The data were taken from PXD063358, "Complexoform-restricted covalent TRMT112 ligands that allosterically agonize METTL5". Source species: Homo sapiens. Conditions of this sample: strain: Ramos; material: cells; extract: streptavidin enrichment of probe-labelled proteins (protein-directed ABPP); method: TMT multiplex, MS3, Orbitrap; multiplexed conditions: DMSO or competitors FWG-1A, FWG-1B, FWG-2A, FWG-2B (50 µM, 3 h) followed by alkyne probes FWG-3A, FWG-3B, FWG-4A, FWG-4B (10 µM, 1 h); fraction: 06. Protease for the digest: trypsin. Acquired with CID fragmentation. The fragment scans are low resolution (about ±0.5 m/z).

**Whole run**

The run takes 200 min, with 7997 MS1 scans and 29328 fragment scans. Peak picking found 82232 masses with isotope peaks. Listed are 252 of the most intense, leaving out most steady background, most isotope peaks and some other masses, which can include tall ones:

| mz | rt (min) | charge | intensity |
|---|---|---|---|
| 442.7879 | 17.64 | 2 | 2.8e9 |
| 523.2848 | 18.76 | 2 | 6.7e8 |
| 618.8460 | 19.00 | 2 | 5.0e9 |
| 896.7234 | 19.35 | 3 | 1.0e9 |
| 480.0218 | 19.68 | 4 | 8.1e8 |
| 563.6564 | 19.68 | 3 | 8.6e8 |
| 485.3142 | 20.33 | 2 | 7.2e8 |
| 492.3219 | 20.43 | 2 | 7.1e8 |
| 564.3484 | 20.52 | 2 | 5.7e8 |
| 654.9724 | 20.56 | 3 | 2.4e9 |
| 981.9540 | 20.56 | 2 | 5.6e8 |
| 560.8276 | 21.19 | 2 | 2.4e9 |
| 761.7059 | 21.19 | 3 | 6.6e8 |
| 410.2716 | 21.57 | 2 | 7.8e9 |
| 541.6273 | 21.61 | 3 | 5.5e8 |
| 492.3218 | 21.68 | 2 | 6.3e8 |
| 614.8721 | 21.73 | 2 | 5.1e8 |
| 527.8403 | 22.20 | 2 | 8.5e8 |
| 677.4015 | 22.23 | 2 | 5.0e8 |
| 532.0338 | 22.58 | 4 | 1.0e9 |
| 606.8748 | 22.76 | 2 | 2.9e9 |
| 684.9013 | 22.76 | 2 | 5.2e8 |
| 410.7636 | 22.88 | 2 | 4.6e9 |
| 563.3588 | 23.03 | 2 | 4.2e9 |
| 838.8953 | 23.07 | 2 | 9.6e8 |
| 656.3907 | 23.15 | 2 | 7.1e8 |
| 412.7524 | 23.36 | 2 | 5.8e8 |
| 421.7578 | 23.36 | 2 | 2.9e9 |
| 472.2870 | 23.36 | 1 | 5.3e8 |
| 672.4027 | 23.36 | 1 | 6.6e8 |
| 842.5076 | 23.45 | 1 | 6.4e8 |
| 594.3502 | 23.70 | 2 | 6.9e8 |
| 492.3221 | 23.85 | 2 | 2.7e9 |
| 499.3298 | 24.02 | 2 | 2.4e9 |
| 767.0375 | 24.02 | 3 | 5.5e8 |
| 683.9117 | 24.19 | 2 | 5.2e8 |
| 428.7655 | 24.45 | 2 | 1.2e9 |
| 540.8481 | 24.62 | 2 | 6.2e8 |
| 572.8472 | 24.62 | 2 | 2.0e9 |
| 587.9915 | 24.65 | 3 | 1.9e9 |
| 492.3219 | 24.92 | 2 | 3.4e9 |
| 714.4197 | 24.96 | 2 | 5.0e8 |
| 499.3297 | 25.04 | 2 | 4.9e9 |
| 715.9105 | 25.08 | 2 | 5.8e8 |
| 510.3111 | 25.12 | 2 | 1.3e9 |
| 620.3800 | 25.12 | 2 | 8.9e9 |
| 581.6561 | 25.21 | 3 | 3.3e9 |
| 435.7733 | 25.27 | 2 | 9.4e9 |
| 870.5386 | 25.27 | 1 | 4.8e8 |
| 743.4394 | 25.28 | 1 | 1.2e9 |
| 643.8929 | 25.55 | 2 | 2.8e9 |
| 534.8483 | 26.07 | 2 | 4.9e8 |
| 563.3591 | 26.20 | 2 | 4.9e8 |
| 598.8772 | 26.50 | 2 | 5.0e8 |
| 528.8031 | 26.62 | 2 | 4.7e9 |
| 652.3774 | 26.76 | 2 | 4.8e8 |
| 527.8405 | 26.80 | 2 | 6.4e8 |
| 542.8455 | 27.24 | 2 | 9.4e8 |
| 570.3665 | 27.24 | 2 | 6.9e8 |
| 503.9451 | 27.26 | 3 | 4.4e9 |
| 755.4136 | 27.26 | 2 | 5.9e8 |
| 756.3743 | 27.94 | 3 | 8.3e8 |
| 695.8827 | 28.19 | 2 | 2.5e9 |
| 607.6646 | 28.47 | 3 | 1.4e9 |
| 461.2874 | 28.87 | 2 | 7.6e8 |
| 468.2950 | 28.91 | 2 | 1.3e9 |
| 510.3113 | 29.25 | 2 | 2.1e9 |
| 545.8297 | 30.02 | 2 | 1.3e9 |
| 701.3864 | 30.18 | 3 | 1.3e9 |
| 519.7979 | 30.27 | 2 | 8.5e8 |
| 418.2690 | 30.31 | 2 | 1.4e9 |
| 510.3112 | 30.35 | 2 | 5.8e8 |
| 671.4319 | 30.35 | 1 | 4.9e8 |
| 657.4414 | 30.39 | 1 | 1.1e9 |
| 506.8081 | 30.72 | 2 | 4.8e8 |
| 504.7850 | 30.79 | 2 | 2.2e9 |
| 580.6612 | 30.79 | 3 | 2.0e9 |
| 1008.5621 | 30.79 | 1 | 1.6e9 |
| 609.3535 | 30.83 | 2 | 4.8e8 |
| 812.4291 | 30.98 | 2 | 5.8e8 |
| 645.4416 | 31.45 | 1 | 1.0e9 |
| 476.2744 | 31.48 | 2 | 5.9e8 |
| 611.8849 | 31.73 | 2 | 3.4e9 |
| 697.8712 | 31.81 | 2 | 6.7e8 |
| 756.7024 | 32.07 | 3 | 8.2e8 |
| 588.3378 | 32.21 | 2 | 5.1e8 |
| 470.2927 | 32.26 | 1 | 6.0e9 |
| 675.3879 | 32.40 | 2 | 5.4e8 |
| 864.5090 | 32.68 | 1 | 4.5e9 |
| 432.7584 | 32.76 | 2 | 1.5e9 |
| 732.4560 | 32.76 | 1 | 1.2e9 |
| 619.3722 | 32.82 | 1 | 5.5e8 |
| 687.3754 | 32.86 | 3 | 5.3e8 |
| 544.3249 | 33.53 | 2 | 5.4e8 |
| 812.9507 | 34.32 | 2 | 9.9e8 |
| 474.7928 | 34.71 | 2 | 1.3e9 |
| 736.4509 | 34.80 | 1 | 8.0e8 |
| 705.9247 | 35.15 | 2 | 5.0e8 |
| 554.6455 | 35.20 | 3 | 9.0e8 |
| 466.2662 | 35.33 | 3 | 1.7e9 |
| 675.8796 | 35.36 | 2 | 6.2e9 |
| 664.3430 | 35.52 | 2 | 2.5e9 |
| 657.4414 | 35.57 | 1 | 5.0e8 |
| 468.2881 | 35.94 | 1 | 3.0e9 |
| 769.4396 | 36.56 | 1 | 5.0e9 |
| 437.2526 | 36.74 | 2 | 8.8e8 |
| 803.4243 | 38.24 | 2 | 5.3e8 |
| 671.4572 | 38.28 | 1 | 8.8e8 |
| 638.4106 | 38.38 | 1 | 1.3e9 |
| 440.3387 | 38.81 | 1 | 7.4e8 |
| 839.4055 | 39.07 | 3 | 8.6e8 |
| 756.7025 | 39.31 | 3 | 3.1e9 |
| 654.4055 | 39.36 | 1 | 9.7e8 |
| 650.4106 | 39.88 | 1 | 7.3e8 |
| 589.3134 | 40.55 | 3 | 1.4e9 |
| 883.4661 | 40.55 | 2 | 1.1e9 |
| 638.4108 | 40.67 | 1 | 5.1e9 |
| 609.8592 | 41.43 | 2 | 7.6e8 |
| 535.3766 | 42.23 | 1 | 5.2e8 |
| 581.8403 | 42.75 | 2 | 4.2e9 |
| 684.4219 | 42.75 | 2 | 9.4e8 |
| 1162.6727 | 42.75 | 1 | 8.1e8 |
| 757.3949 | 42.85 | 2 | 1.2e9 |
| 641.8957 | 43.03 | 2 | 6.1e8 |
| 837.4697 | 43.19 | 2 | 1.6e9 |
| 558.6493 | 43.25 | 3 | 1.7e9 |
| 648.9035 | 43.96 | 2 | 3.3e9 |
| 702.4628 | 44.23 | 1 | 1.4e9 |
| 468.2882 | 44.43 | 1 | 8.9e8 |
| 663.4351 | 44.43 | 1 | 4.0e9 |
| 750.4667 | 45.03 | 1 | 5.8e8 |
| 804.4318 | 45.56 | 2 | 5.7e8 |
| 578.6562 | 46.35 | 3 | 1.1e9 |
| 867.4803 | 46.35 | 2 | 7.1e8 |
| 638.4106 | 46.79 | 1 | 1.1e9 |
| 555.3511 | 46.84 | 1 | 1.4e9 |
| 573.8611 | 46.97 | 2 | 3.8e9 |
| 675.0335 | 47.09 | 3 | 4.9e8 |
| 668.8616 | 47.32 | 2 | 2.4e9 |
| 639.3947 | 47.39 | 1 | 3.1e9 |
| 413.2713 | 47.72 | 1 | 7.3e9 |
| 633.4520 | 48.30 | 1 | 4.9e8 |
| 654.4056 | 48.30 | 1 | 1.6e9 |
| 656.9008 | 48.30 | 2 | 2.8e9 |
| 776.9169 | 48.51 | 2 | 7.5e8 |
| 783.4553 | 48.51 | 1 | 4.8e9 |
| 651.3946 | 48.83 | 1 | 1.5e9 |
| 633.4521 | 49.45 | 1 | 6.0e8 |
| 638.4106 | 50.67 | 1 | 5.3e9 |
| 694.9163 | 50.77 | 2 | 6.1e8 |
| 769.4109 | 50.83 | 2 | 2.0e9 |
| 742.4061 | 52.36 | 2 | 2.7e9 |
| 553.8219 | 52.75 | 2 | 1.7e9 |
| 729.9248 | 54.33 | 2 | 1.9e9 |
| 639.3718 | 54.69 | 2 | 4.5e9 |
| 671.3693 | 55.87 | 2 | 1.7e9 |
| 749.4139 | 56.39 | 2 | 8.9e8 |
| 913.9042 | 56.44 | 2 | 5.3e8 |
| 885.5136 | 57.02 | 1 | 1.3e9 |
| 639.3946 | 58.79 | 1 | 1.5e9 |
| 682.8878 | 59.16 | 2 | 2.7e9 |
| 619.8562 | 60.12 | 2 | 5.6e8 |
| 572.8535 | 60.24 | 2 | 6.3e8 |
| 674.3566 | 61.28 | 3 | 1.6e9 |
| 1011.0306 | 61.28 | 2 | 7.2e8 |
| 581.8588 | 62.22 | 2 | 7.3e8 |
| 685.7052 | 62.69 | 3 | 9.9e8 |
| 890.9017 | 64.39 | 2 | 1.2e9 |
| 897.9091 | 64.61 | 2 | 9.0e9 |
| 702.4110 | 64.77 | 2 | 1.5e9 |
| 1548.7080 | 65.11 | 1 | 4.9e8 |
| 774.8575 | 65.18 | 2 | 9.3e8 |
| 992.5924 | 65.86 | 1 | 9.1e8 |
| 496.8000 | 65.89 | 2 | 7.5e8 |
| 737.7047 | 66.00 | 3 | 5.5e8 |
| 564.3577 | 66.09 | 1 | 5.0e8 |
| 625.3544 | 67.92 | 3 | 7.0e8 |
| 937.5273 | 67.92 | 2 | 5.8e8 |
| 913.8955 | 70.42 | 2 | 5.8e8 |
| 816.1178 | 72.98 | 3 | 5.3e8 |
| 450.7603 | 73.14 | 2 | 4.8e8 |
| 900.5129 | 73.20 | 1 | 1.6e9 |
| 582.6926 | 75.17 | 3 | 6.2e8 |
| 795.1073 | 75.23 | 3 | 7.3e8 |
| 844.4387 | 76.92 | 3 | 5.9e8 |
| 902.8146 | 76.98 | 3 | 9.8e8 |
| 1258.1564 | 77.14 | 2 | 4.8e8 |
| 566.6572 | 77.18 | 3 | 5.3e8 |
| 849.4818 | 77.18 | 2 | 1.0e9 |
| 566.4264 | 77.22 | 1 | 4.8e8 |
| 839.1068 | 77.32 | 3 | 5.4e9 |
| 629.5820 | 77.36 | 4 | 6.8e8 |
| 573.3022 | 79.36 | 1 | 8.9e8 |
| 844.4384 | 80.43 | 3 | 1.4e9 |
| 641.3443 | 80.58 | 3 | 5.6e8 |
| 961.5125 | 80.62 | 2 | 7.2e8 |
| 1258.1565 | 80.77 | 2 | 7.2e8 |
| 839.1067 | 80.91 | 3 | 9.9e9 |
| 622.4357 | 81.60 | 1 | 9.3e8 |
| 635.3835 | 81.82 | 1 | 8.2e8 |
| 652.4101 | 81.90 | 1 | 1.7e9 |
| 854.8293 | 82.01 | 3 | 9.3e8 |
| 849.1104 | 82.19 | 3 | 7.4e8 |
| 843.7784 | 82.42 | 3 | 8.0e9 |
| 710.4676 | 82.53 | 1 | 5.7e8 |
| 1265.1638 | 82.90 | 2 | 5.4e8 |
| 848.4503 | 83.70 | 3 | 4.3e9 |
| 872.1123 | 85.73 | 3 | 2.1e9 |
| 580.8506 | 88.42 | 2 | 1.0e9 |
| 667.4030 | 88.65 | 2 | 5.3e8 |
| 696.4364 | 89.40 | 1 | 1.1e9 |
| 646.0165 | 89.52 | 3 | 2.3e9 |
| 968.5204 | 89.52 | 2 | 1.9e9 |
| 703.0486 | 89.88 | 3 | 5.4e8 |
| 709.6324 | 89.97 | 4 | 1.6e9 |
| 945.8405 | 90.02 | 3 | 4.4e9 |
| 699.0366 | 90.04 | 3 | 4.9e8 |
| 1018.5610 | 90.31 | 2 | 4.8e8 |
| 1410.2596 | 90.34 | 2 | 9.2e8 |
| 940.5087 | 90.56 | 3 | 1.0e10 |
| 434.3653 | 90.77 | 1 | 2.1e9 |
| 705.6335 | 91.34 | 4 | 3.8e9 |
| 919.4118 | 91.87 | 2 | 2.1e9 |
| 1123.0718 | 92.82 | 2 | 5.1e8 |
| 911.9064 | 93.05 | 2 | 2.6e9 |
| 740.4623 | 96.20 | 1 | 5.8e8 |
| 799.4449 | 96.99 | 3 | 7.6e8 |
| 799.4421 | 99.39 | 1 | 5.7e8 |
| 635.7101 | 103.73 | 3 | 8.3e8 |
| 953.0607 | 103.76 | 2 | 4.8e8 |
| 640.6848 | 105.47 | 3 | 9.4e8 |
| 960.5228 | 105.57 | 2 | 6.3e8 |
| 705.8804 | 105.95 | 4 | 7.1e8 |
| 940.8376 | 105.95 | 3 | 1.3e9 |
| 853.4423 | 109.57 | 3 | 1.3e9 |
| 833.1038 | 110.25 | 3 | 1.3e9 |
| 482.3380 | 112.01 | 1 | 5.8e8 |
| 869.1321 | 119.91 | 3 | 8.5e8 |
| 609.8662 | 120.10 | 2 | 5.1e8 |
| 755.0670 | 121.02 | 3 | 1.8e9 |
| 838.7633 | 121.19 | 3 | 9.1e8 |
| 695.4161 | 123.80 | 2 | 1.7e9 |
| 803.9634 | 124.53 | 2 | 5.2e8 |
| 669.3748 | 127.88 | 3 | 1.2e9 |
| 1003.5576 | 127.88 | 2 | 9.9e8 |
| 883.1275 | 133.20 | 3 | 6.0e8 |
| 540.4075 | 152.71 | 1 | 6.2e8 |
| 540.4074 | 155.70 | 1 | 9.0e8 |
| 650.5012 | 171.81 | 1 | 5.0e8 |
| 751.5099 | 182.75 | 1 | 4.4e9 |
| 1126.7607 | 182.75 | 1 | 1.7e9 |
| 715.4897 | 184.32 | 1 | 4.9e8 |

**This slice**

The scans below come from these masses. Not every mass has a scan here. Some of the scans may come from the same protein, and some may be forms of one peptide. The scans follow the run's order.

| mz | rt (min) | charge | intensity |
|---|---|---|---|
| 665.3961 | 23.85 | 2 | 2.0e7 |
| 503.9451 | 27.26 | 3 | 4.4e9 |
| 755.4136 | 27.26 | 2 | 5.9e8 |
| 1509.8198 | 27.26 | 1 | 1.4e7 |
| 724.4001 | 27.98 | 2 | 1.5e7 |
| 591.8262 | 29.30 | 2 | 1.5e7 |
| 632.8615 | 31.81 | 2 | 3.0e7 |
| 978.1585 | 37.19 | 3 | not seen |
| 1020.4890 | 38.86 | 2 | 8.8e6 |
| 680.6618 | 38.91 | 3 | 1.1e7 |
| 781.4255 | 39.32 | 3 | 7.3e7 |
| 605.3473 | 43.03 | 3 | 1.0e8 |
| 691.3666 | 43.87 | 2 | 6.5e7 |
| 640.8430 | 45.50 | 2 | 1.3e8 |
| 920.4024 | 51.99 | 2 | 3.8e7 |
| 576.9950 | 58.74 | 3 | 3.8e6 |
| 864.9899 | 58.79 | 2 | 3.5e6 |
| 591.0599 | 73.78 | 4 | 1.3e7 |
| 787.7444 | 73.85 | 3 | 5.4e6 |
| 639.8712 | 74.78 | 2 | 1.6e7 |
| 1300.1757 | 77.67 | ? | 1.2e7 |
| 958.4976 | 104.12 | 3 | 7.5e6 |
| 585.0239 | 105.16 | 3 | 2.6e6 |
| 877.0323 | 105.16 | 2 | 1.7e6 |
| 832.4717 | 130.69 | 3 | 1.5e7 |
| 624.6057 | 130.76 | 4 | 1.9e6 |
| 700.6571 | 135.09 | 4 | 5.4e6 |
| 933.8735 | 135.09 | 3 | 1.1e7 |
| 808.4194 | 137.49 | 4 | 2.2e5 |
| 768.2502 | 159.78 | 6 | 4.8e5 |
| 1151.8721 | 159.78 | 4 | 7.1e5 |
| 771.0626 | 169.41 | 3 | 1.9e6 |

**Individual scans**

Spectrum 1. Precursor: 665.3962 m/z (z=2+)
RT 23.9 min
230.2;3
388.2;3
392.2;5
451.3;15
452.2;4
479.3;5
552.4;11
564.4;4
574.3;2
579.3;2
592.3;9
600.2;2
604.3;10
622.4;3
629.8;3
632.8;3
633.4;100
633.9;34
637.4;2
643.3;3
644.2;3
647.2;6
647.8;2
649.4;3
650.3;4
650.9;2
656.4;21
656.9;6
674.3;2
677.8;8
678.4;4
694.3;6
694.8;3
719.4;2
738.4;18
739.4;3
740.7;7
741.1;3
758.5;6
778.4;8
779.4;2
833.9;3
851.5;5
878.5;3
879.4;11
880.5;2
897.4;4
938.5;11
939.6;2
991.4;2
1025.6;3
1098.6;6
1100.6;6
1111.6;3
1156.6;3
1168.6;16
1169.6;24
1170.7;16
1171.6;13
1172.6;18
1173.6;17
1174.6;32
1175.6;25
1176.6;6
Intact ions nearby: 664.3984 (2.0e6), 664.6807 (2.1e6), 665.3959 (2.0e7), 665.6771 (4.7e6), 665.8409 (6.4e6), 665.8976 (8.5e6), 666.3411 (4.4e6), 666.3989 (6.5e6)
Match: [TMTpro]-SSLDATK[TMTpro]
Confidence: 0.90
Lower-ranked matches: -
Protein: Caspase recruitment domain-containing protein 11 (CARD11, Q9BXL7)
Assigned peaks:
552.4	y2
738.4	y4
938.5	y6
392.2	b1
479.3	b2
592.3	b3
778.4	b5
879.4	b6
574.3	b3-H2O
564.4	a3
451.3	y1 or a2
656.4	prec-H2O 2+
739.4	y4 isotope
779.4	b5 isotope
880.5	b6 isotope
939.6	y6 isotope

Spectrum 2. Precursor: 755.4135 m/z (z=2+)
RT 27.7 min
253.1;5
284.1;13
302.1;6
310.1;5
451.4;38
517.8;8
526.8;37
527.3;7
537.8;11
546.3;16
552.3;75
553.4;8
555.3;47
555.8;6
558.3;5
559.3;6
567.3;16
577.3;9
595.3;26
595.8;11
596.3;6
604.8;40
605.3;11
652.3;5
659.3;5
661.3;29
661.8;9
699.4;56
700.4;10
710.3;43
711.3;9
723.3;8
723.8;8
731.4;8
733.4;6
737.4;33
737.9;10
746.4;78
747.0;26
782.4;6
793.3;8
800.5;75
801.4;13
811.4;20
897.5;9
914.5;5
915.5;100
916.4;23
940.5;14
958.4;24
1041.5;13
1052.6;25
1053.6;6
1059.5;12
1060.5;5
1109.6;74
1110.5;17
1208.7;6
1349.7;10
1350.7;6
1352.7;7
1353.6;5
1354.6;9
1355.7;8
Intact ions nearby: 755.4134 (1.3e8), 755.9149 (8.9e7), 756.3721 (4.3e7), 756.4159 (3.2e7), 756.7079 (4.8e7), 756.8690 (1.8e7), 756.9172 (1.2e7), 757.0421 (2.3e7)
Match: STLVGHDTFTK[TMTpro]
Confidence: 0.99
Lower-ranked matches: -
Protein: Streptavidin (P22629, Streptomyces avidinii), a common contaminant
Assigned peaks:
451.4	y1
552.3	y2
699.4	y3
800.5	y4
915.5	y5
1052.6	y6
526.8	y6 2+
1109.6	y7
555.3	y7 2+
1208.7	y8
604.8	y8 2+
661.3	y9 2+
302.1	b3
595.3	b6
710.3	b7
811.4	b8
958.4	b9
1059.5	b10
782.4	y4-H2O
897.5	y5-H2O
517.8	y6-H2O 2+
546.3	y7-H2O 2+
595.8	y8-H2O 2+
652.3	y9-H2O 2+
284.1	b3-H2O
577.3	b6-H2O
793.3	b8-H2O
940.5	b9-H2O
1041.5	b10-H2O
567.3	a6
746.4	prec-H2O 2+
553.4	y2 isotope
700.4	y3 isotope
711.3	b7 isotope
801.4	y4 isotope
916.4	y5 isotope
1053.6	y6 isotope
1060.5	b10 isotope
1110.5	y7 isotope

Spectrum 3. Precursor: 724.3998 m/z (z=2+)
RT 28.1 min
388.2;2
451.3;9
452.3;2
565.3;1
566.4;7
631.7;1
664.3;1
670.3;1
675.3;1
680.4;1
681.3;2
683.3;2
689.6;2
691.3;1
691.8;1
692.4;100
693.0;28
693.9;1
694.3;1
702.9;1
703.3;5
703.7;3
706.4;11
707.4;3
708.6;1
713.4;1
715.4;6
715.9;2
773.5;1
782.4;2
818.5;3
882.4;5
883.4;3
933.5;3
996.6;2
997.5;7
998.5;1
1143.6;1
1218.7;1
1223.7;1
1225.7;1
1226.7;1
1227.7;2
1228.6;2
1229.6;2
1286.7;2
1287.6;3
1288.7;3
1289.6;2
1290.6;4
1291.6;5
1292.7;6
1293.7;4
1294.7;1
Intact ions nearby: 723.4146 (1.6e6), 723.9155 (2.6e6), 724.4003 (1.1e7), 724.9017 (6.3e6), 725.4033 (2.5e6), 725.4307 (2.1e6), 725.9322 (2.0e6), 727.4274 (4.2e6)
Match: [TMTpro]-M[Oxidation]LTTDDK[TMTpro]
Confidence: 0.90
Lower-ranked matches: -
Protein: FAD-dependent oxidoreductase domain-containing protein 1 (FOXRED1, Q96CU9)
Assigned peaks:
451.3	y1
566.4	y2
782.4	y4
996.6	y6
882.4	b5
997.5	b6
715.4	prec-H2O 2+
998.5	b6 isotope

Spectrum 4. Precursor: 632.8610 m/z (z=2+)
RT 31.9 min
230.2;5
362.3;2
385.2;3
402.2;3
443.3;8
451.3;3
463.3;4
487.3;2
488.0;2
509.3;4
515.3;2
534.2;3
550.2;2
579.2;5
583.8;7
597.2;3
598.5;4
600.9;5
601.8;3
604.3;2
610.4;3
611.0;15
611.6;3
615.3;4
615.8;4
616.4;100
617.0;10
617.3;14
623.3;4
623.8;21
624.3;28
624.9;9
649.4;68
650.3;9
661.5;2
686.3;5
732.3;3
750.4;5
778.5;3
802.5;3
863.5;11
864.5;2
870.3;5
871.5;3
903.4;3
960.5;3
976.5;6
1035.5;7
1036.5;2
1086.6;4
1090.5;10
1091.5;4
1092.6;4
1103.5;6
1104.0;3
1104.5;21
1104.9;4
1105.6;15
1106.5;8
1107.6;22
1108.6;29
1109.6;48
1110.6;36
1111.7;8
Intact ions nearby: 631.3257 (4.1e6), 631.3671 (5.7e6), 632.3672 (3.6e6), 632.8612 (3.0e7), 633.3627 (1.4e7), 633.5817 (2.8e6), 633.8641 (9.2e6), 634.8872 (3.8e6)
Match: [TMTpro]-GTADTLLNR
Confidence: 0.99
Lower-ranked matches: -
Protein: Phosphatidylserine lipase ABHD16A (ABHD16A, O95870)
Assigned peaks:
402.2	y3
515.3	y4
616.4	y5
802.5	y7
903.4	y8
362.3	b1
463.3	b2
534.2	b3
649.4	b4
750.4	b5
863.5	b6
976.5	b7
1090.5	b8
385.2	y3-NH3
443.3	y8-H2O 2+
732.3	b5-H2O
623.8	prec-H2O 2+
650.3	b4 isotope
864.5	b6 isotope
1091.5	b8 isotope

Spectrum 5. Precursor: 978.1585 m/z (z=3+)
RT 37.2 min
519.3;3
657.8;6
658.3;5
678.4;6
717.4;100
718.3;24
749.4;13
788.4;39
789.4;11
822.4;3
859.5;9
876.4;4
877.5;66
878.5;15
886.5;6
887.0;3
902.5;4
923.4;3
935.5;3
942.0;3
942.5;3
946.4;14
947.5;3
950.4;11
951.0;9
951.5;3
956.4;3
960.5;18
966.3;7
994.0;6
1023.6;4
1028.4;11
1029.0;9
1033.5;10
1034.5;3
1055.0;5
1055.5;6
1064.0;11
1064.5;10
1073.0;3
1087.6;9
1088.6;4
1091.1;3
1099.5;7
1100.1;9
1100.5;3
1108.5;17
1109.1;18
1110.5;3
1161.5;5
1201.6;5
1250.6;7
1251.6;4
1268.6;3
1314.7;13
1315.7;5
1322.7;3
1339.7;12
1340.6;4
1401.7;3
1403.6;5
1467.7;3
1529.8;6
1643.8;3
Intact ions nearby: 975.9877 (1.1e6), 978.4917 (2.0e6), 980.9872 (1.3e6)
Match: [TMTpro]-GGTSAAQPLNLSQNQQSSAAPTSQER
Confidence: 0.99
Lower-ranked matches: -
Protein: Homeodomain-interacting protein kinase 1 (HIPK1, Q86Z02)
Assigned peaks:
519.3	y4
717.4	y6
788.4	y7
859.5	y8
946.4	y9
1033.5	y10
1161.5	y11
1403.6	y13
923.4	y17 2+
678.4	b5
749.4	b6
877.5	b7
1087.6	b9
1201.6	b10
1314.7	b11
1401.7	b12
1529.8	b13
1643.8	b14
822.4	b14 2+
886.5	b15 2+
950.4	b16 2+
994.0	b17 2+
1073.0	b19 2+
1108.5	b20 2+
1064.0	b19-H2O 2+
1099.5	b20-H2O 2+
1028.4	y19 2+ or b18-H2O 2+
718.3	y6 isotope
789.4	y7 isotope
878.5	b7 isotope
947.5	y9 isotope
1034.5	y10 isotope
1088.6	b9 isotope
1315.7	b11 isotope

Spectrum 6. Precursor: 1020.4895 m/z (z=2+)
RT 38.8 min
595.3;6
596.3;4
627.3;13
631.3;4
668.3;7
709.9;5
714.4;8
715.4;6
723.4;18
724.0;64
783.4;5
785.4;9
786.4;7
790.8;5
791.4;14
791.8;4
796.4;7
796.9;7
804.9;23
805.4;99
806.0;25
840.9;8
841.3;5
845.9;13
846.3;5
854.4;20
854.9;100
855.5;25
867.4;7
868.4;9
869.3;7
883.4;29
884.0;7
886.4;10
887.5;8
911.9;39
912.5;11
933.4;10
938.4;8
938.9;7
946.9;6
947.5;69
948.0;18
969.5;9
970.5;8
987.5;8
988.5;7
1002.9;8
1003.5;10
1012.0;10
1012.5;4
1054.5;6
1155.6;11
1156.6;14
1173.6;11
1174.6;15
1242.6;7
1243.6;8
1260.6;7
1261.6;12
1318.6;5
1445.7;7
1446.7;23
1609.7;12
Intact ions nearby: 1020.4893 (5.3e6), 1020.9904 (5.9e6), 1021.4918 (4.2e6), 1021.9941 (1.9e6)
Match: [TMTpro]-NAHSATTWSGQYVGGAE
Confidence: 0.99
Lower-ranked matches: -
Protein: Streptavidin (P22629, Streptomyces avidinii), a common contaminant
Assigned peaks:
595.3	y6
723.4	y7
867.4	y9
627.3	b3
714.4	b4
785.4	b5
886.4	b6
987.5	b7
1173.6	b8
1260.6	b9
1445.7	b11
804.9	b12 2+
854.9	b13 2+
911.9	b15 2+
947.5	b16 2+
868.4	b6-H2O
969.5	b7-H2O
1155.6	b8-H2O
1156.6	b8-NH3
1242.6	b9-H2O
1243.6	b9-NH3

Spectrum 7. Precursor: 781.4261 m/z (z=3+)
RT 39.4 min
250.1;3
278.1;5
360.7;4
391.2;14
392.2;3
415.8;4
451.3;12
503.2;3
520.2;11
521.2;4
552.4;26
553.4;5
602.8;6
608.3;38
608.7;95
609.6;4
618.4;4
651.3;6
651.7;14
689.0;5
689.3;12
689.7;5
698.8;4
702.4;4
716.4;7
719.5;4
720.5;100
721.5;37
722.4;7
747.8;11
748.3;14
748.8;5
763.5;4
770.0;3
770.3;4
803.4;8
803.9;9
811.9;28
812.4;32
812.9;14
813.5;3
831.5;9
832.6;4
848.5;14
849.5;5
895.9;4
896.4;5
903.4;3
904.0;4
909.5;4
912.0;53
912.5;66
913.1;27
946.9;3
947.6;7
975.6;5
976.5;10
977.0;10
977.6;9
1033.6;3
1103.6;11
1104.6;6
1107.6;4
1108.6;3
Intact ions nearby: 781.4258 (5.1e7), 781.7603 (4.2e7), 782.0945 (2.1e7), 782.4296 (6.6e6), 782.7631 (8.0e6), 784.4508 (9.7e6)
Match: NYLEPGK[TMTpro]EC[Carbamidomethyl]VQPATK[TMTpro]
Confidence: 0.98
Lower-ranked matches: -
Protein: Sarcoplasmic/endoplasmic reticulum calcium ATPase 2 (ATP2A2, P16615)
Assigned peaks:
451.3	y1
552.4	y2
720.5	y4
848.5	y5
947.6	y6
1107.6	y7
912.0	y11 2+
608.7	y11 3+
976.5	y12 2+
651.7	y12 3+
278.1	b2
391.2	b3
520.2	b4
618.4	b8 2+
748.3	b10 2+
812.4	b11 2+
895.9	b13 2+
702.4	y4-H2O
831.5	y5-NH3
503.2	b4-NH3
250.1	a2
689.3	b9-H2O 2+ or y13 3+
392.2	b3 isotope
521.2	b4 isotope
553.4	y2 isotope
721.5	y4 isotope
832.6	y5-NH3 isotope
849.5	y5 isotope
1108.6	y7 isotope

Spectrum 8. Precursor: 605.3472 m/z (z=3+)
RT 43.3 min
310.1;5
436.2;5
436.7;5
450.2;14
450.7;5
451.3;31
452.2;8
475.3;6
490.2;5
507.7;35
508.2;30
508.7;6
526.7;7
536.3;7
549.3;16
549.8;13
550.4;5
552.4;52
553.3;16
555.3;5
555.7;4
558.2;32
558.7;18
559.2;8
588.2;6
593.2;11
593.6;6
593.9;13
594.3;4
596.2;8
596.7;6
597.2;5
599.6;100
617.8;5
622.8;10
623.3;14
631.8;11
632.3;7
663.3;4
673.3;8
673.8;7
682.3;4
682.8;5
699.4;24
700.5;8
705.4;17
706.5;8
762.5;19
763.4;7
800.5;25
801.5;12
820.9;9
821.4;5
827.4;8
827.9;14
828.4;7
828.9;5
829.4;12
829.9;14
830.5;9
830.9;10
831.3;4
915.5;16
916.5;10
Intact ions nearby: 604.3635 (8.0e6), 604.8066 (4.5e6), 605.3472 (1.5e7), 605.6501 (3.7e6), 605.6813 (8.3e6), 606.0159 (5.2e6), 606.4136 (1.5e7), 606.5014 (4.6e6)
Against scan 2, the neutral mass is about 304.21 Da heavier. Shared peaks include scan 2's y1, y2, y3, y4, y5 and y7 2+.
Match: [TMTpro]-STLVGHDTFTK[TMTpro]
Confidence: 0.99
Lower-ranked matches: -
Protein: Streptavidin (P22629, Streptomyces avidinii), a common contaminant
Assigned peaks:
451.3	y1
552.4	y2
699.4	y3
800.5	y4
915.5	y5
555.3	y7 2+
705.4	b4
762.5	b5
450.2	b6 2+
507.7	b7 2+
558.2	b8 2+
631.8	b9 2+
549.3	b8-H2O 2+
599.6	prec-H2O 3+
452.2	y1 isotope
553.3	y2 isotope
700.5	y3 isotope
706.5	b4 isotope
763.4	b5 isotope
801.5	y4 isotope
916.5	y5 isotope

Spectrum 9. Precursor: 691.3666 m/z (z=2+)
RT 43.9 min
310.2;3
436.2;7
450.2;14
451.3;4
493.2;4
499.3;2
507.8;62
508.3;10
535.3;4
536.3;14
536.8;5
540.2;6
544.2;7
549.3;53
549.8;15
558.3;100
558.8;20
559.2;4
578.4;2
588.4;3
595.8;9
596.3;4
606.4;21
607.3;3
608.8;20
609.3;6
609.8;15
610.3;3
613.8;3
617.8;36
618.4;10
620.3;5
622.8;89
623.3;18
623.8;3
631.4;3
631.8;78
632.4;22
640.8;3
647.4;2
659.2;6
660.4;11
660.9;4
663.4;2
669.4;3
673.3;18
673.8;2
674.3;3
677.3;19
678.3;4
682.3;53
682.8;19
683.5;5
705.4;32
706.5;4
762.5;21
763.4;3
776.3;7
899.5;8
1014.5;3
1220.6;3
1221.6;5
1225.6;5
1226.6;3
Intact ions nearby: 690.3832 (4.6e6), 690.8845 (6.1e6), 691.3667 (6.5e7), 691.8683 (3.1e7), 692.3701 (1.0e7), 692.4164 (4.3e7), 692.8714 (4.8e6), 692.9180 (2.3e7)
Against scan 8, this peptide measures about 432.30 Da lighter. Recurring here: that scan's b4, b5, b6 2+, b7 2+, b8 2+ and b9 2+.
Match: [TMTpro]-STLVGHDTFT
Confidence: 0.99
Lower-ranked matches: -
Protein: Streptavidin (P22629, Streptomyces avidinii), a common contaminant
Assigned peaks:
620.3	y5
677.3	y6
776.3	y7
493.2	b2
606.4	b3
705.4	b4
762.5	b5
899.5	b6
450.2	b6 2+
1014.5	b7
507.8	b7 2+
558.3	b8 2+
631.8	b9 2+
659.2	y6-H2O
588.4	b3-H2O
578.4	a3
682.3	prec-H2O 2+
607.3	b3 isotope
678.3	y6 isotope
706.5	b4 isotope
763.4	b5 isotope

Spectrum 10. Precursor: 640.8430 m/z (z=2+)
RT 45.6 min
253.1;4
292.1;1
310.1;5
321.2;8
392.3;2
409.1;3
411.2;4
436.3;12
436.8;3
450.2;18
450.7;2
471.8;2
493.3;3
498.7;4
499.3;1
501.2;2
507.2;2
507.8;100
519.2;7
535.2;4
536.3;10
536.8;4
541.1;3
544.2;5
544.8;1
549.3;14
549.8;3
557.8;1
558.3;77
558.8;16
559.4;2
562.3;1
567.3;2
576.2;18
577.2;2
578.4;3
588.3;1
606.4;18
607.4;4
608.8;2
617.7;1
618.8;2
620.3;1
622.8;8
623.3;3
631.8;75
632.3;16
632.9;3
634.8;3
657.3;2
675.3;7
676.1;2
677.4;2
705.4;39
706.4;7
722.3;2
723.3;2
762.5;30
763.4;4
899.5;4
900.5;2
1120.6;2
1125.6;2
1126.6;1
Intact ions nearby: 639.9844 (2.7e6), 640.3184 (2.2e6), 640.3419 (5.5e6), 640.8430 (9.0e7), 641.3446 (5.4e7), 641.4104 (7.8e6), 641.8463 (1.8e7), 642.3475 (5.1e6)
Relative to scan 9, this peptide measures about 101.05 Da lighter. Recurring here: that scan's b2, b3, b4, b5, b6, b6 2+, b7 2+ and b8 2+. Moved by the same mass: that scan's y5 to 519.2 (y4 here), y6 to 576.2 (y5 here), y7 to 675.3 (y6 here).
Match: [TMTpro]-STLVGHDTF
Confidence: 0.99
Lower-ranked matches: -
Protein: Streptavidin (P22629, Streptomyces avidinii), a common contaminant
Assigned peaks:
519.2	y4
576.2	y5
675.3	y6
493.3	b2
606.4	b3
705.4	b4
762.5	b5
899.5	b6
450.2	b6 2+
507.8	b7 2+
558.3	b8 2+
501.2	y4-H2O
436.3	y8-H2O 2+
549.3	b8-H2O 2+
578.4	a3
631.8	prec-H2O 2+
577.2	y5 isotope
607.4	b3 isotope
676.1	y6 isotope
706.4	b4 isotope
763.4	b5 isotope
900.5	b6 isotope

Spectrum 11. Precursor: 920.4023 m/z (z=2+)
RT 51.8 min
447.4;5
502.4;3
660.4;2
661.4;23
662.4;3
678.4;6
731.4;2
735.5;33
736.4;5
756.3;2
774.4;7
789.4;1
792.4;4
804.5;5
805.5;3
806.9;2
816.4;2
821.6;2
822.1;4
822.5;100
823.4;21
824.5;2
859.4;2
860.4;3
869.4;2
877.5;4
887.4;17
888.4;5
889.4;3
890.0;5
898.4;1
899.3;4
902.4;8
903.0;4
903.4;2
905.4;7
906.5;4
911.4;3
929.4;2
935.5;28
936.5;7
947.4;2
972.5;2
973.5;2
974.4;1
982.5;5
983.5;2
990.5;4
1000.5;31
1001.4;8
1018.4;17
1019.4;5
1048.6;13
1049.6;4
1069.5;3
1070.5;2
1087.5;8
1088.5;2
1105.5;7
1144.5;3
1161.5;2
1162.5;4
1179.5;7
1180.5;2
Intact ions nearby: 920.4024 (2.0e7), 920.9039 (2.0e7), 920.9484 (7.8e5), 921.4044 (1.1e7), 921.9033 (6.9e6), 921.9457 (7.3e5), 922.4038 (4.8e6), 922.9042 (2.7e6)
Match: none found

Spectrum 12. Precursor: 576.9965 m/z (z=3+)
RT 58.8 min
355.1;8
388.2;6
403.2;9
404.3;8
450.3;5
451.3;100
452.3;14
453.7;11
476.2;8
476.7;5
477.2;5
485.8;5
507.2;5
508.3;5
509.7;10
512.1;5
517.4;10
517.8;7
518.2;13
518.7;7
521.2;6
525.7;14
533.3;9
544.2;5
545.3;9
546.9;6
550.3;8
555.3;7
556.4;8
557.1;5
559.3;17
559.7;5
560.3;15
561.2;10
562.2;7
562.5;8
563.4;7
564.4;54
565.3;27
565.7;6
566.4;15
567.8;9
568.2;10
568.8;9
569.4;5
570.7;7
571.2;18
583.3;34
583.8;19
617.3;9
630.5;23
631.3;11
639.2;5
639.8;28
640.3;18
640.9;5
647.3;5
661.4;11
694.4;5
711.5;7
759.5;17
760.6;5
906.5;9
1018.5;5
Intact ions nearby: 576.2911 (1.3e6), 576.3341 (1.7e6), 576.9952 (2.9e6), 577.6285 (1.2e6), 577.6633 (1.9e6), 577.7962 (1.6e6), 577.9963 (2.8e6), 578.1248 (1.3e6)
Match: [TMTpro]-VEQQDNFLK[TMTpro]
Confidence: 0.99
Lower-ranked matches: -
Protein: mRNA export factor GLE1 (GLE1, Q53GS7)
Assigned peaks:
451.3	y1
564.4	y2
711.5	y3
533.3	b2
661.4	b3
1018.5	b6
509.7	b6 2+
583.3	b7 2+
639.8	b8 2+
571.2	prec-H2O 3+
452.3	y1 isotope

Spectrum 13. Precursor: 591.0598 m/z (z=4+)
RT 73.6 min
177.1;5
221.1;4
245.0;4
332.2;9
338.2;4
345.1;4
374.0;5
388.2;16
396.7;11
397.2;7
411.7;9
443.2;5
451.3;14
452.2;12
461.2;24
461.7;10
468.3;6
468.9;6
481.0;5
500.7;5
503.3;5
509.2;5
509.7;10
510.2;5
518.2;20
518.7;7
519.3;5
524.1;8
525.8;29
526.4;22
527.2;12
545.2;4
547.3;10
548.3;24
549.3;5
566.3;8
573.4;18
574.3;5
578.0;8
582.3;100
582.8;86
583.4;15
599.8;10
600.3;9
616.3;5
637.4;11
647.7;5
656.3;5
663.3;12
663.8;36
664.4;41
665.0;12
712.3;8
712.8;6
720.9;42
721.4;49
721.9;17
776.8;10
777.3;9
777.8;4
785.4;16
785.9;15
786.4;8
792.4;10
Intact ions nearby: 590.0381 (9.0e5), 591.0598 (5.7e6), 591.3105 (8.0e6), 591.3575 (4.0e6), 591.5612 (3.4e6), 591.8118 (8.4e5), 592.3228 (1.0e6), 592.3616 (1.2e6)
Match: K[TMTpro]DDEENYLDLFSHK[TMTpro]
Confidence: 0.98
Lower-ranked matches: -
Protein: KH domain-containing, RNA-binding, signal transduction-associated protein 1 (KHDRBS1, Q07666)
Assigned peaks:
451.3	y1
411.7	y4 2+
525.8	y6 2+
582.3	y7 2+
663.8	y8 2+
721.4	y9 2+
785.4	y10 2+
524.1	y10 3+
548.3	b2
663.3	b3
332.2	b3 2+
792.4	b4
396.7	b4 2+
461.2	b5 2+
599.8	b7 2+
656.3	b8 2+
518.2	b6 2+ or y10-H2O 3+
549.3	b2 isotope

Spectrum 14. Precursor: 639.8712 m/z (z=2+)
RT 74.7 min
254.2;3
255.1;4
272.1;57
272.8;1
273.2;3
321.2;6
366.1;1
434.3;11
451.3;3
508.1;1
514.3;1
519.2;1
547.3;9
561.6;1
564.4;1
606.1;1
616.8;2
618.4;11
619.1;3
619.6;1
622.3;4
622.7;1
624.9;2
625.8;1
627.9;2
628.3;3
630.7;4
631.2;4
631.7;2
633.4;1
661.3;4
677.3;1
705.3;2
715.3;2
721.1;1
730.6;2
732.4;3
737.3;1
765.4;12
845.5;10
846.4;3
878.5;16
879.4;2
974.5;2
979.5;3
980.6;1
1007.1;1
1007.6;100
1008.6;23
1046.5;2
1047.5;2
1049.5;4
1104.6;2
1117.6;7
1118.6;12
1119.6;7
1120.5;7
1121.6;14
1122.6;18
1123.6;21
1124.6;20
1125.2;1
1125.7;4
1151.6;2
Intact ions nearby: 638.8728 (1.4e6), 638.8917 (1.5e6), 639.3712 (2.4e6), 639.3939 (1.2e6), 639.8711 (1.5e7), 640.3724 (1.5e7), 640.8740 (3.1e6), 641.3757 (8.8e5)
Match: [TMTpro]-EIAFLEPR
Confidence: 0.99
Lower-ranked matches: -
Protein: Poly(A) RNA polymerase GLD2 (TENT2, Q6PIY7)
Assigned peaks:
272.1	y2
661.3	y5
732.4	y6
845.5	y7
434.3	b1
547.3	b2
618.4	b3
765.4	b4
878.5	b5
1007.6	b6
1104.6	b7
254.2	y2-H2O
255.1	y2-NH3
715.3	y6-NH3
979.5	a6
846.4	y7 isotope
879.4	b5 isotope
1008.6	b6 isotope

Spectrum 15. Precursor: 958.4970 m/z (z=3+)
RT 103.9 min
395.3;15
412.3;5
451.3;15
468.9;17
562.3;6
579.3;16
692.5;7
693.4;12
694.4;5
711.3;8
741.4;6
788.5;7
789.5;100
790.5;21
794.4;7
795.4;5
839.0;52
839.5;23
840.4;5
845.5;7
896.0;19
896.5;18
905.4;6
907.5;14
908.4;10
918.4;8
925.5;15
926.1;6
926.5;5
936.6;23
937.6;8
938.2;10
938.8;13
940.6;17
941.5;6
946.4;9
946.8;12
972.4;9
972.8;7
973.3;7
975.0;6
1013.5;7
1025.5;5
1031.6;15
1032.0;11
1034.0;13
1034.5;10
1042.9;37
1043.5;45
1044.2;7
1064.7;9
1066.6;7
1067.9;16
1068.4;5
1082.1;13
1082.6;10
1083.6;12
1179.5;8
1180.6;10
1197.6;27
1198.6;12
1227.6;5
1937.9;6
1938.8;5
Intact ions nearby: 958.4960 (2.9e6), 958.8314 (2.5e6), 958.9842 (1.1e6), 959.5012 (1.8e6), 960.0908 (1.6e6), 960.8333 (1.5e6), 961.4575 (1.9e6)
Match: NTPSPDVTLGTNPGTEDIQFPIQK[TMTpro]
Confidence: 0.99
Lower-ranked matches: -
Protein: SURP and G-patch domain-containing protein 2 (SUGP2, Q8IX01)
Assigned peaks:
451.3	y1
579.3	y2
692.5	y3
789.5	y4
395.3	y4 2+
936.6	y5
468.9	y5 2+
1064.7	y6
839.0	y12 2+
896.0	y13 2+
946.8	y14 2+
975.0	y15 2+
1031.6	y16 2+
1082.1	y17 2+
711.3	b7
925.5	b9
1083.6	b11
1197.6	b12
905.4	b18 2+
1937.9	b19
1043.5	b20 2+
562.3	y2-NH3
693.4	b7-H2O
794.4	b8-H2O
907.5	b9-H2O
1066.6	b11-NH3
1179.5	b12-H2O
1034.0	b20-H2O 2+
790.5	y4 isotope
937.6	y5 isotope
1198.6	b12 isotope
1938.8	b19 isotope

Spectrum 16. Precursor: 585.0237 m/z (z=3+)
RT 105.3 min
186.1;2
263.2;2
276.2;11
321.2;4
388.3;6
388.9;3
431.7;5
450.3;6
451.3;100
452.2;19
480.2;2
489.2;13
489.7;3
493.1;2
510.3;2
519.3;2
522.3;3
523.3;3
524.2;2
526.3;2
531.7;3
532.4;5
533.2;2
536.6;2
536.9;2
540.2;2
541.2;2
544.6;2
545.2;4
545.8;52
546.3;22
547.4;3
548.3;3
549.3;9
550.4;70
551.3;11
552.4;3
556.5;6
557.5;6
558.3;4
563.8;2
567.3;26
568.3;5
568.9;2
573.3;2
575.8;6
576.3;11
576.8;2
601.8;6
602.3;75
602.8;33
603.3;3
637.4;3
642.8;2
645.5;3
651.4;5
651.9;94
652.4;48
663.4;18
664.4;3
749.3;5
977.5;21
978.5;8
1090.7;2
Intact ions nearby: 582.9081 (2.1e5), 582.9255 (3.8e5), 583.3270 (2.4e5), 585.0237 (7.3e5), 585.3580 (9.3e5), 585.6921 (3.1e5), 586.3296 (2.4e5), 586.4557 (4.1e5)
Match: [TMTpro]-DVTEIDILVK[TMTpro]
Confidence: 0.99
Lower-ranked matches: -
Protein: Glycoprotein integral membrane protein 1 (GINM1, Q9NU53)
Assigned peaks:
451.3	y1
550.4	y2
276.2	y2 2+
663.4	y3
388.9	y4 2+
567.3	y7 2+
519.3	b2
749.3	b4
431.7	b5 2+
977.5	b6
489.2	b6 2+
1090.7	b7
545.8	b7 2+
602.8	b8 2+
651.9	b9 2+
532.4	y2-H2O
645.5	y3-H2O
480.2	b6-H2O 2+
452.2	y1 isotope
533.2	y2-H2O isotope
551.3	y2 isotope
664.4	y3 isotope
978.5	b6 isotope

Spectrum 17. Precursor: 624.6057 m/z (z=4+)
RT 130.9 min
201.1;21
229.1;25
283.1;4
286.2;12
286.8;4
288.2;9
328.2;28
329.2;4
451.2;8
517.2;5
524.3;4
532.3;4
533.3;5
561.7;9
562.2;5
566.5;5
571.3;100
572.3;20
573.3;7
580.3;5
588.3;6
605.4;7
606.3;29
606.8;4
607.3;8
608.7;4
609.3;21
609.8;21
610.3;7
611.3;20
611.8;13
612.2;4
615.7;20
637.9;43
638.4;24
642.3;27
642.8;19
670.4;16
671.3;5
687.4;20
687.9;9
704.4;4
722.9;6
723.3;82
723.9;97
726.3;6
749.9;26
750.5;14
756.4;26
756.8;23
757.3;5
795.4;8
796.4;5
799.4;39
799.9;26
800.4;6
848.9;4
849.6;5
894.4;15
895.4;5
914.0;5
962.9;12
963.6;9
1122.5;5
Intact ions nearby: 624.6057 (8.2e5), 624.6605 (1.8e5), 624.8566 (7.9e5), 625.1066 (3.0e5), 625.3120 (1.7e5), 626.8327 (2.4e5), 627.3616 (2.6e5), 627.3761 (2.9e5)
Match: DIVPGDIVEIAVGDK[TMTpro]VPADIR
Confidence: 0.90
Lower-ranked matches: -
Protein: Sarcoplasmic/endoplasmic reticulum calcium ATPase 2 (ATP2A2, P16615)
Assigned peaks:
288.2	y2
571.3	y5
286.2	y5 2+
670.4	y6
609.3	y8 2+
637.9	y9 2+
687.4	y10 2+
722.9	y11 2+
723.9	y18 3+
756.4	y19 3+
229.1	b2
328.2	b3
1122.5	b11
561.7	b11 2+
611.3	b12 2+
962.9	b16 2+
201.1	a2
572.3	y5 isotope
671.3	y6 isotope

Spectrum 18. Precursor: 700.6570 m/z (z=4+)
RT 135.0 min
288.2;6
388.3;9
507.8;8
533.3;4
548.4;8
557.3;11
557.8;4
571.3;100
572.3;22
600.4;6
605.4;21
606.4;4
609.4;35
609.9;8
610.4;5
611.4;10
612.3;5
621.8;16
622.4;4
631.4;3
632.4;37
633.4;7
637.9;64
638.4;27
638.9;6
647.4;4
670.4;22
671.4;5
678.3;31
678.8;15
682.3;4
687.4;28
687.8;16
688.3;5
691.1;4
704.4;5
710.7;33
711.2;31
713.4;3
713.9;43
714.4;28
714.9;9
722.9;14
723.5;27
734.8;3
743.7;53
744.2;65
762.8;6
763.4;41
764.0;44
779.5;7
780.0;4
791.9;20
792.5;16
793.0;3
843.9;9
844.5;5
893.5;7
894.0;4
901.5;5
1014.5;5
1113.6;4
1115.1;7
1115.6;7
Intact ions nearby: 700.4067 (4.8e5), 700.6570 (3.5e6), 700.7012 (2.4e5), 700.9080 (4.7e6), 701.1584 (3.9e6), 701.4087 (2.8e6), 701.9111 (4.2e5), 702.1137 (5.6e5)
Relative to scan 17, the neutral mass is about 304.21 Da heavier. Recurring here: scan 17's y2, y5, y6, y8 2+, y9 2+, y10 2+ and y11 2+. Moved by the same mass, divided by the ion's charge: scan 17's b2 to 533.3, b3 to 632.4, b11 2+ to 713.9, b12 2+ to 763.4, b16 2+ to 1115.1.
Match: [TMTpro]-DIVPGDIVEIAVGDK[TMTpro]VPADIR
Confidence: 0.99
Lower-ranked matches: -
Protein: Sarcoplasmic/endoplasmic reticulum calcium ATPase 2 (ATP2A2, P16615)
Assigned peaks:
288.2	y2
571.3	y5
670.4	y6
609.4	y8 2+
637.9	y9 2+
687.4	y10 2+
722.9	y11 2+
779.5	y12 2+
843.9	y13 2+
893.5	y14 2+
533.3	b2
632.4	b3
901.5	b6
1014.5	b7
1113.6	b8
621.8	b9 2+
678.3	b10 2+
713.9	b11 2+
763.4	b12 2+
791.9	b13 2+
1115.1	b16 2+
572.3	y5 isotope
633.4	b3 isotope
671.4	y6 isotope

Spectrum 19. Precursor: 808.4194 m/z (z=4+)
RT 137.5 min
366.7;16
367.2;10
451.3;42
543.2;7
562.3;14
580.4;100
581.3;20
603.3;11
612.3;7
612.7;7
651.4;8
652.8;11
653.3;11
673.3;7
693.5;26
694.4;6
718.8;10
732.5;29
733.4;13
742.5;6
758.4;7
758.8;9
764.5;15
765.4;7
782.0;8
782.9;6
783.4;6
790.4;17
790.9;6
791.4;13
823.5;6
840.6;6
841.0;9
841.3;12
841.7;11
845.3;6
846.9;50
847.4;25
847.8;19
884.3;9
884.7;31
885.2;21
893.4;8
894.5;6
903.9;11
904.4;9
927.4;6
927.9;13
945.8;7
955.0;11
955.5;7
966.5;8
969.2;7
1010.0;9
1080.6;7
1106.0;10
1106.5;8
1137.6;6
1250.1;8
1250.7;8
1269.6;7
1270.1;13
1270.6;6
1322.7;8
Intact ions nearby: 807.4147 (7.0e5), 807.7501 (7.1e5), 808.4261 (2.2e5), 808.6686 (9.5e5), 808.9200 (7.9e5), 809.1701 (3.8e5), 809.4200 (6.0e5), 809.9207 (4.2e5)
Match: [TMTpro]-AFQNQENSVNQEIEQFQQAIEK[TMTpro]
Confidence: 0.90
Lower-ranked matches: -
Protein: Structural maintenance of chromosomes protein 6 (SMC6, Q96SB8)
Assigned peaks:
451.3	y1
580.4	y2
693.5	y3
764.5	y4
955.0	y13 2+
651.4	b3
893.4	b5
1322.7	b9
847.4	b12 2+
903.9	b13 2+
1106.0	b16 2+
1270.1	b19 2+
562.3	y2-H2O
581.3	y2 isotope
694.4	y3 isotope
894.5	b5 isotope

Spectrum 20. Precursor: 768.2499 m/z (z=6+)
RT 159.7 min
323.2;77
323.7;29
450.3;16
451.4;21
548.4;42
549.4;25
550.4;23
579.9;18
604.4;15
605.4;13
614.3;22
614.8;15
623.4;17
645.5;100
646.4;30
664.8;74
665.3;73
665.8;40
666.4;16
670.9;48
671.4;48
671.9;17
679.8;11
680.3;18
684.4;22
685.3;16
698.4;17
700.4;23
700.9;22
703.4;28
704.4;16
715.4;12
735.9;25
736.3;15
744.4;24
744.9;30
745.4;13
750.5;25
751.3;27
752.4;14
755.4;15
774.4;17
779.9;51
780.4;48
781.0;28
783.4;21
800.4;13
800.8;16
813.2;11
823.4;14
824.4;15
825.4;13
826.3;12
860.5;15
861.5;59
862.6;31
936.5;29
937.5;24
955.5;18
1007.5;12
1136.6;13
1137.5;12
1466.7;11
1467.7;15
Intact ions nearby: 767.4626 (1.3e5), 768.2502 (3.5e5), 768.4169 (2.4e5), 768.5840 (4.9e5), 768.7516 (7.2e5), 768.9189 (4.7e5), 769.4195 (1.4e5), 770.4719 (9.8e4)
Match: [TMTpro]-VSIVASPEASLEAPPEVSLEALPEVSVEAAPEGSLEAPPK[TMTpro]
Confidence: 0.90
Lower-ranked matches: -
Protein: MAP7 domain-containing protein 3 (MAP7D3, Q8IWC1)
Assigned peaks:
451.4	y1
548.4	y2
645.5	y3
323.2	y3 2+
664.8	y10 2+
700.4	y11 2+
604.4	b3
703.4	b4
774.4	b5
861.5	b6
646.4	y3 isotope
704.4	b4 isotope
862.6	b6 isotope

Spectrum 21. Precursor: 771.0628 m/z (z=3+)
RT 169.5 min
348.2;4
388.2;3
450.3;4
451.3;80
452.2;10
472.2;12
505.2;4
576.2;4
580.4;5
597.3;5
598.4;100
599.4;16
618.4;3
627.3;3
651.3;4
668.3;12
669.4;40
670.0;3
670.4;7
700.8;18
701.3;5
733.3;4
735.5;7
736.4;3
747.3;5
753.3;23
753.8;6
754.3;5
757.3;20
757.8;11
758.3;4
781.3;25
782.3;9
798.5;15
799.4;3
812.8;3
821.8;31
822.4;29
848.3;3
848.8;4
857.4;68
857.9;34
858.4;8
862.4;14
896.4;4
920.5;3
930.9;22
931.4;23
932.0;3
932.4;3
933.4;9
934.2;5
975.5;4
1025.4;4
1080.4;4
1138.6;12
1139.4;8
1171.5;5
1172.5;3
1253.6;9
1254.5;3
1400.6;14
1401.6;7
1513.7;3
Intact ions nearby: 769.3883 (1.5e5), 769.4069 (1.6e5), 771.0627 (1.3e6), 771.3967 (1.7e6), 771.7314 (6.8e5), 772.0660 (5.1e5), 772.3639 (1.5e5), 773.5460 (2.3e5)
Match: NQDNPVIDEIDFLEAFK[TMTpro]
Confidence: 0.99
Lower-ranked matches: -
Protein: ATPase family gene 2 protein homolog B (AFG2B, Q9BVQ7)
Assigned peaks:
451.3	y1
598.4	y2
669.4	y3
798.5	y4
920.5	y13 2+
472.2	b4
668.3	b6
781.3	b7
896.4	b8
1025.4	b9
1138.6	b10
1253.6	b11
627.3	b11 2+
1400.6	b12
700.8	b12 2+
1513.7	b13
757.3	b13 2+
821.8	b14 2+
857.4	b15 2+
931.4	b16 2+
580.4	y2-H2O
651.3	b6-NH3
618.4	b11-H2O 2+
452.2	y1 isotope
599.4	y2 isotope
782.3	b7 isotope
799.4	y4 isotope
1139.4	b10 isotope
1254.5	b11 isotope
1401.6	b12 isotope

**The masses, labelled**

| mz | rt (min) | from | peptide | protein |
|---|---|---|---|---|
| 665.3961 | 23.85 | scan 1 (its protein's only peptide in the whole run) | [TMTpro]-SSLDATK[TMTpro] | CARD11 (rests on one peptide) |
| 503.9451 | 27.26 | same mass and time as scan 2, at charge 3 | STLVGHDTFTK[TMTpro] | Streptavidin (P22629) of Streptomyces avidinii, a contaminant |
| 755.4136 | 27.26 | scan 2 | STLVGHDTFTK[TMTpro] | Streptavidin (P22629) of Streptomyces avidinii, a contaminant |
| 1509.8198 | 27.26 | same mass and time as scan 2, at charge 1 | STLVGHDTFTK[TMTpro] | Streptavidin (P22629) of Streptomyces avidinii, a contaminant |
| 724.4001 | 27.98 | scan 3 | [TMTpro]-M[Oxidation]LTTDDK[TMTpro] | FOXRED1 |
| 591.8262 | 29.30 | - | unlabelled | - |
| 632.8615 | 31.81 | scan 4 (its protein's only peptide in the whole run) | [TMTpro]-GTADTLLNR | ABHD16A (rests on one peptide) |
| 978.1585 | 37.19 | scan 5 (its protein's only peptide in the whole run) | [TMTpro]-GGTSAAQPLNLSQNQQSSAAPTSQER | HIPK1 (rests on one peptide) |
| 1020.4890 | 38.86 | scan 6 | [TMTpro]-NAHSATTWSGQYVGGAE | Streptavidin (P22629) of Streptomyces avidinii, a contaminant |
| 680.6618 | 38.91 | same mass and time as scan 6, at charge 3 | [TMTpro]-NAHSATTWSGQYVGGAE | Streptavidin (P22629) of Streptomyces avidinii, a contaminant |
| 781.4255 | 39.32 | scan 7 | NYLEPGK[TMTpro]EC[Carbamidomethyl]VQPATK[TMTpro] | ATP2A2 |
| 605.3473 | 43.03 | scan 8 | [TMTpro]-STLVGHDTFTK[TMTpro] | Streptavidin (P22629) of Streptomyces avidinii, a contaminant |
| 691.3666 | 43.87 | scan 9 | [TMTpro]-STLVGHDTFT | Streptavidin (P22629) of Streptomyces avidinii, a contaminant |
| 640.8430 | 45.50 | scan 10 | [TMTpro]-STLVGHDTF | Streptavidin (P22629) of Streptomyces avidinii, a contaminant |
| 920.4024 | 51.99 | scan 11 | unlabelled | - |
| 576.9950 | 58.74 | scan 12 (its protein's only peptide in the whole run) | [TMTpro]-VEQQDNFLK[TMTpro] | GLE1 (rests on one peptide) |
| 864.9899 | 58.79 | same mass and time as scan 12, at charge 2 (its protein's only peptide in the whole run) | [TMTpro]-VEQQDNFLK[TMTpro] | GLE1 (rests on one peptide) |
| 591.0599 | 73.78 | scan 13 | K[TMTpro]DDEENYLDLFSHK[TMTpro] | KHDRBS1 |
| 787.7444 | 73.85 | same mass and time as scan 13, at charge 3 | K[TMTpro]DDEENYLDLFSHK[TMTpro] | KHDRBS1 |
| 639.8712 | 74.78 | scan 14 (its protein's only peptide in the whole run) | [TMTpro]-EIAFLEPR | TENT2 (rests on one peptide) |
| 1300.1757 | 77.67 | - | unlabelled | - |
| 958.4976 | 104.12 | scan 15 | NTPSPDVTLGTNPGTEDIQFPIQK[TMTpro] | SUGP2 |
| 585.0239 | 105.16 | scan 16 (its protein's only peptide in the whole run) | [TMTpro]-DVTEIDILVK[TMTpro] | GINM1 (rests on one peptide) |
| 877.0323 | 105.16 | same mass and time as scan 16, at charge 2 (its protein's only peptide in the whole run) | [TMTpro]-DVTEIDILVK[TMTpro] | GINM1 (rests on one peptide) |
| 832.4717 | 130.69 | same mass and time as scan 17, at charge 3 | DIVPGDIVEIAVGDK[TMTpro]VPADIR | ATP2A2 |
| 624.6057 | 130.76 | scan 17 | DIVPGDIVEIAVGDK[TMTpro]VPADIR | ATP2A2 |
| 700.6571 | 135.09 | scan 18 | [TMTpro]-DIVPGDIVEIAVGDK[TMTpro]VPADIR | ATP2A2 |
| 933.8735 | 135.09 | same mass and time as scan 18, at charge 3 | [TMTpro]-DIVPGDIVEIAVGDK[TMTpro]VPADIR | ATP2A2 |
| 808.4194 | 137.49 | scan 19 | [TMTpro]-AFQNQENSVNQEIEQFQQAIEK[TMTpro] | SMC6 |
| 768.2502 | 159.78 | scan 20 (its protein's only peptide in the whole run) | [TMTpro]-VSIVASPEASLEAPPEVSLEALPEVSVEAAPEGSLEAPPK[TMTpro] | MAP7D3 (rests on one peptide) |
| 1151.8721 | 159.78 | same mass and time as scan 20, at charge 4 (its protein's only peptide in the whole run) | [TMTpro]-VSIVASPEASLEAPPEVSLEALPEVSVEAAPEGSLEAPPK[TMTpro] | MAP7D3 (rests on one peptide) |
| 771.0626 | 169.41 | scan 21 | NQDNPVIDEIDFLEAFK[TMTpro] | AFG2B |

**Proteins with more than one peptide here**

- Scans 2, 6, 8, 9 and 10: 4 peptides of Streptavidin (P22629, Streptomyces avidinii), a common contaminant. These scans cover residues 109-125 and 146-156 of its 183 residues.
- Scans 7, 17 and 18: 2 peptides of Sarcoplasmic/endoplasmic reticulum calcium ATPase 2 (ATP2A2, P16615). These scans cover residues 144-164 and 989-1003 of its 1042 residues.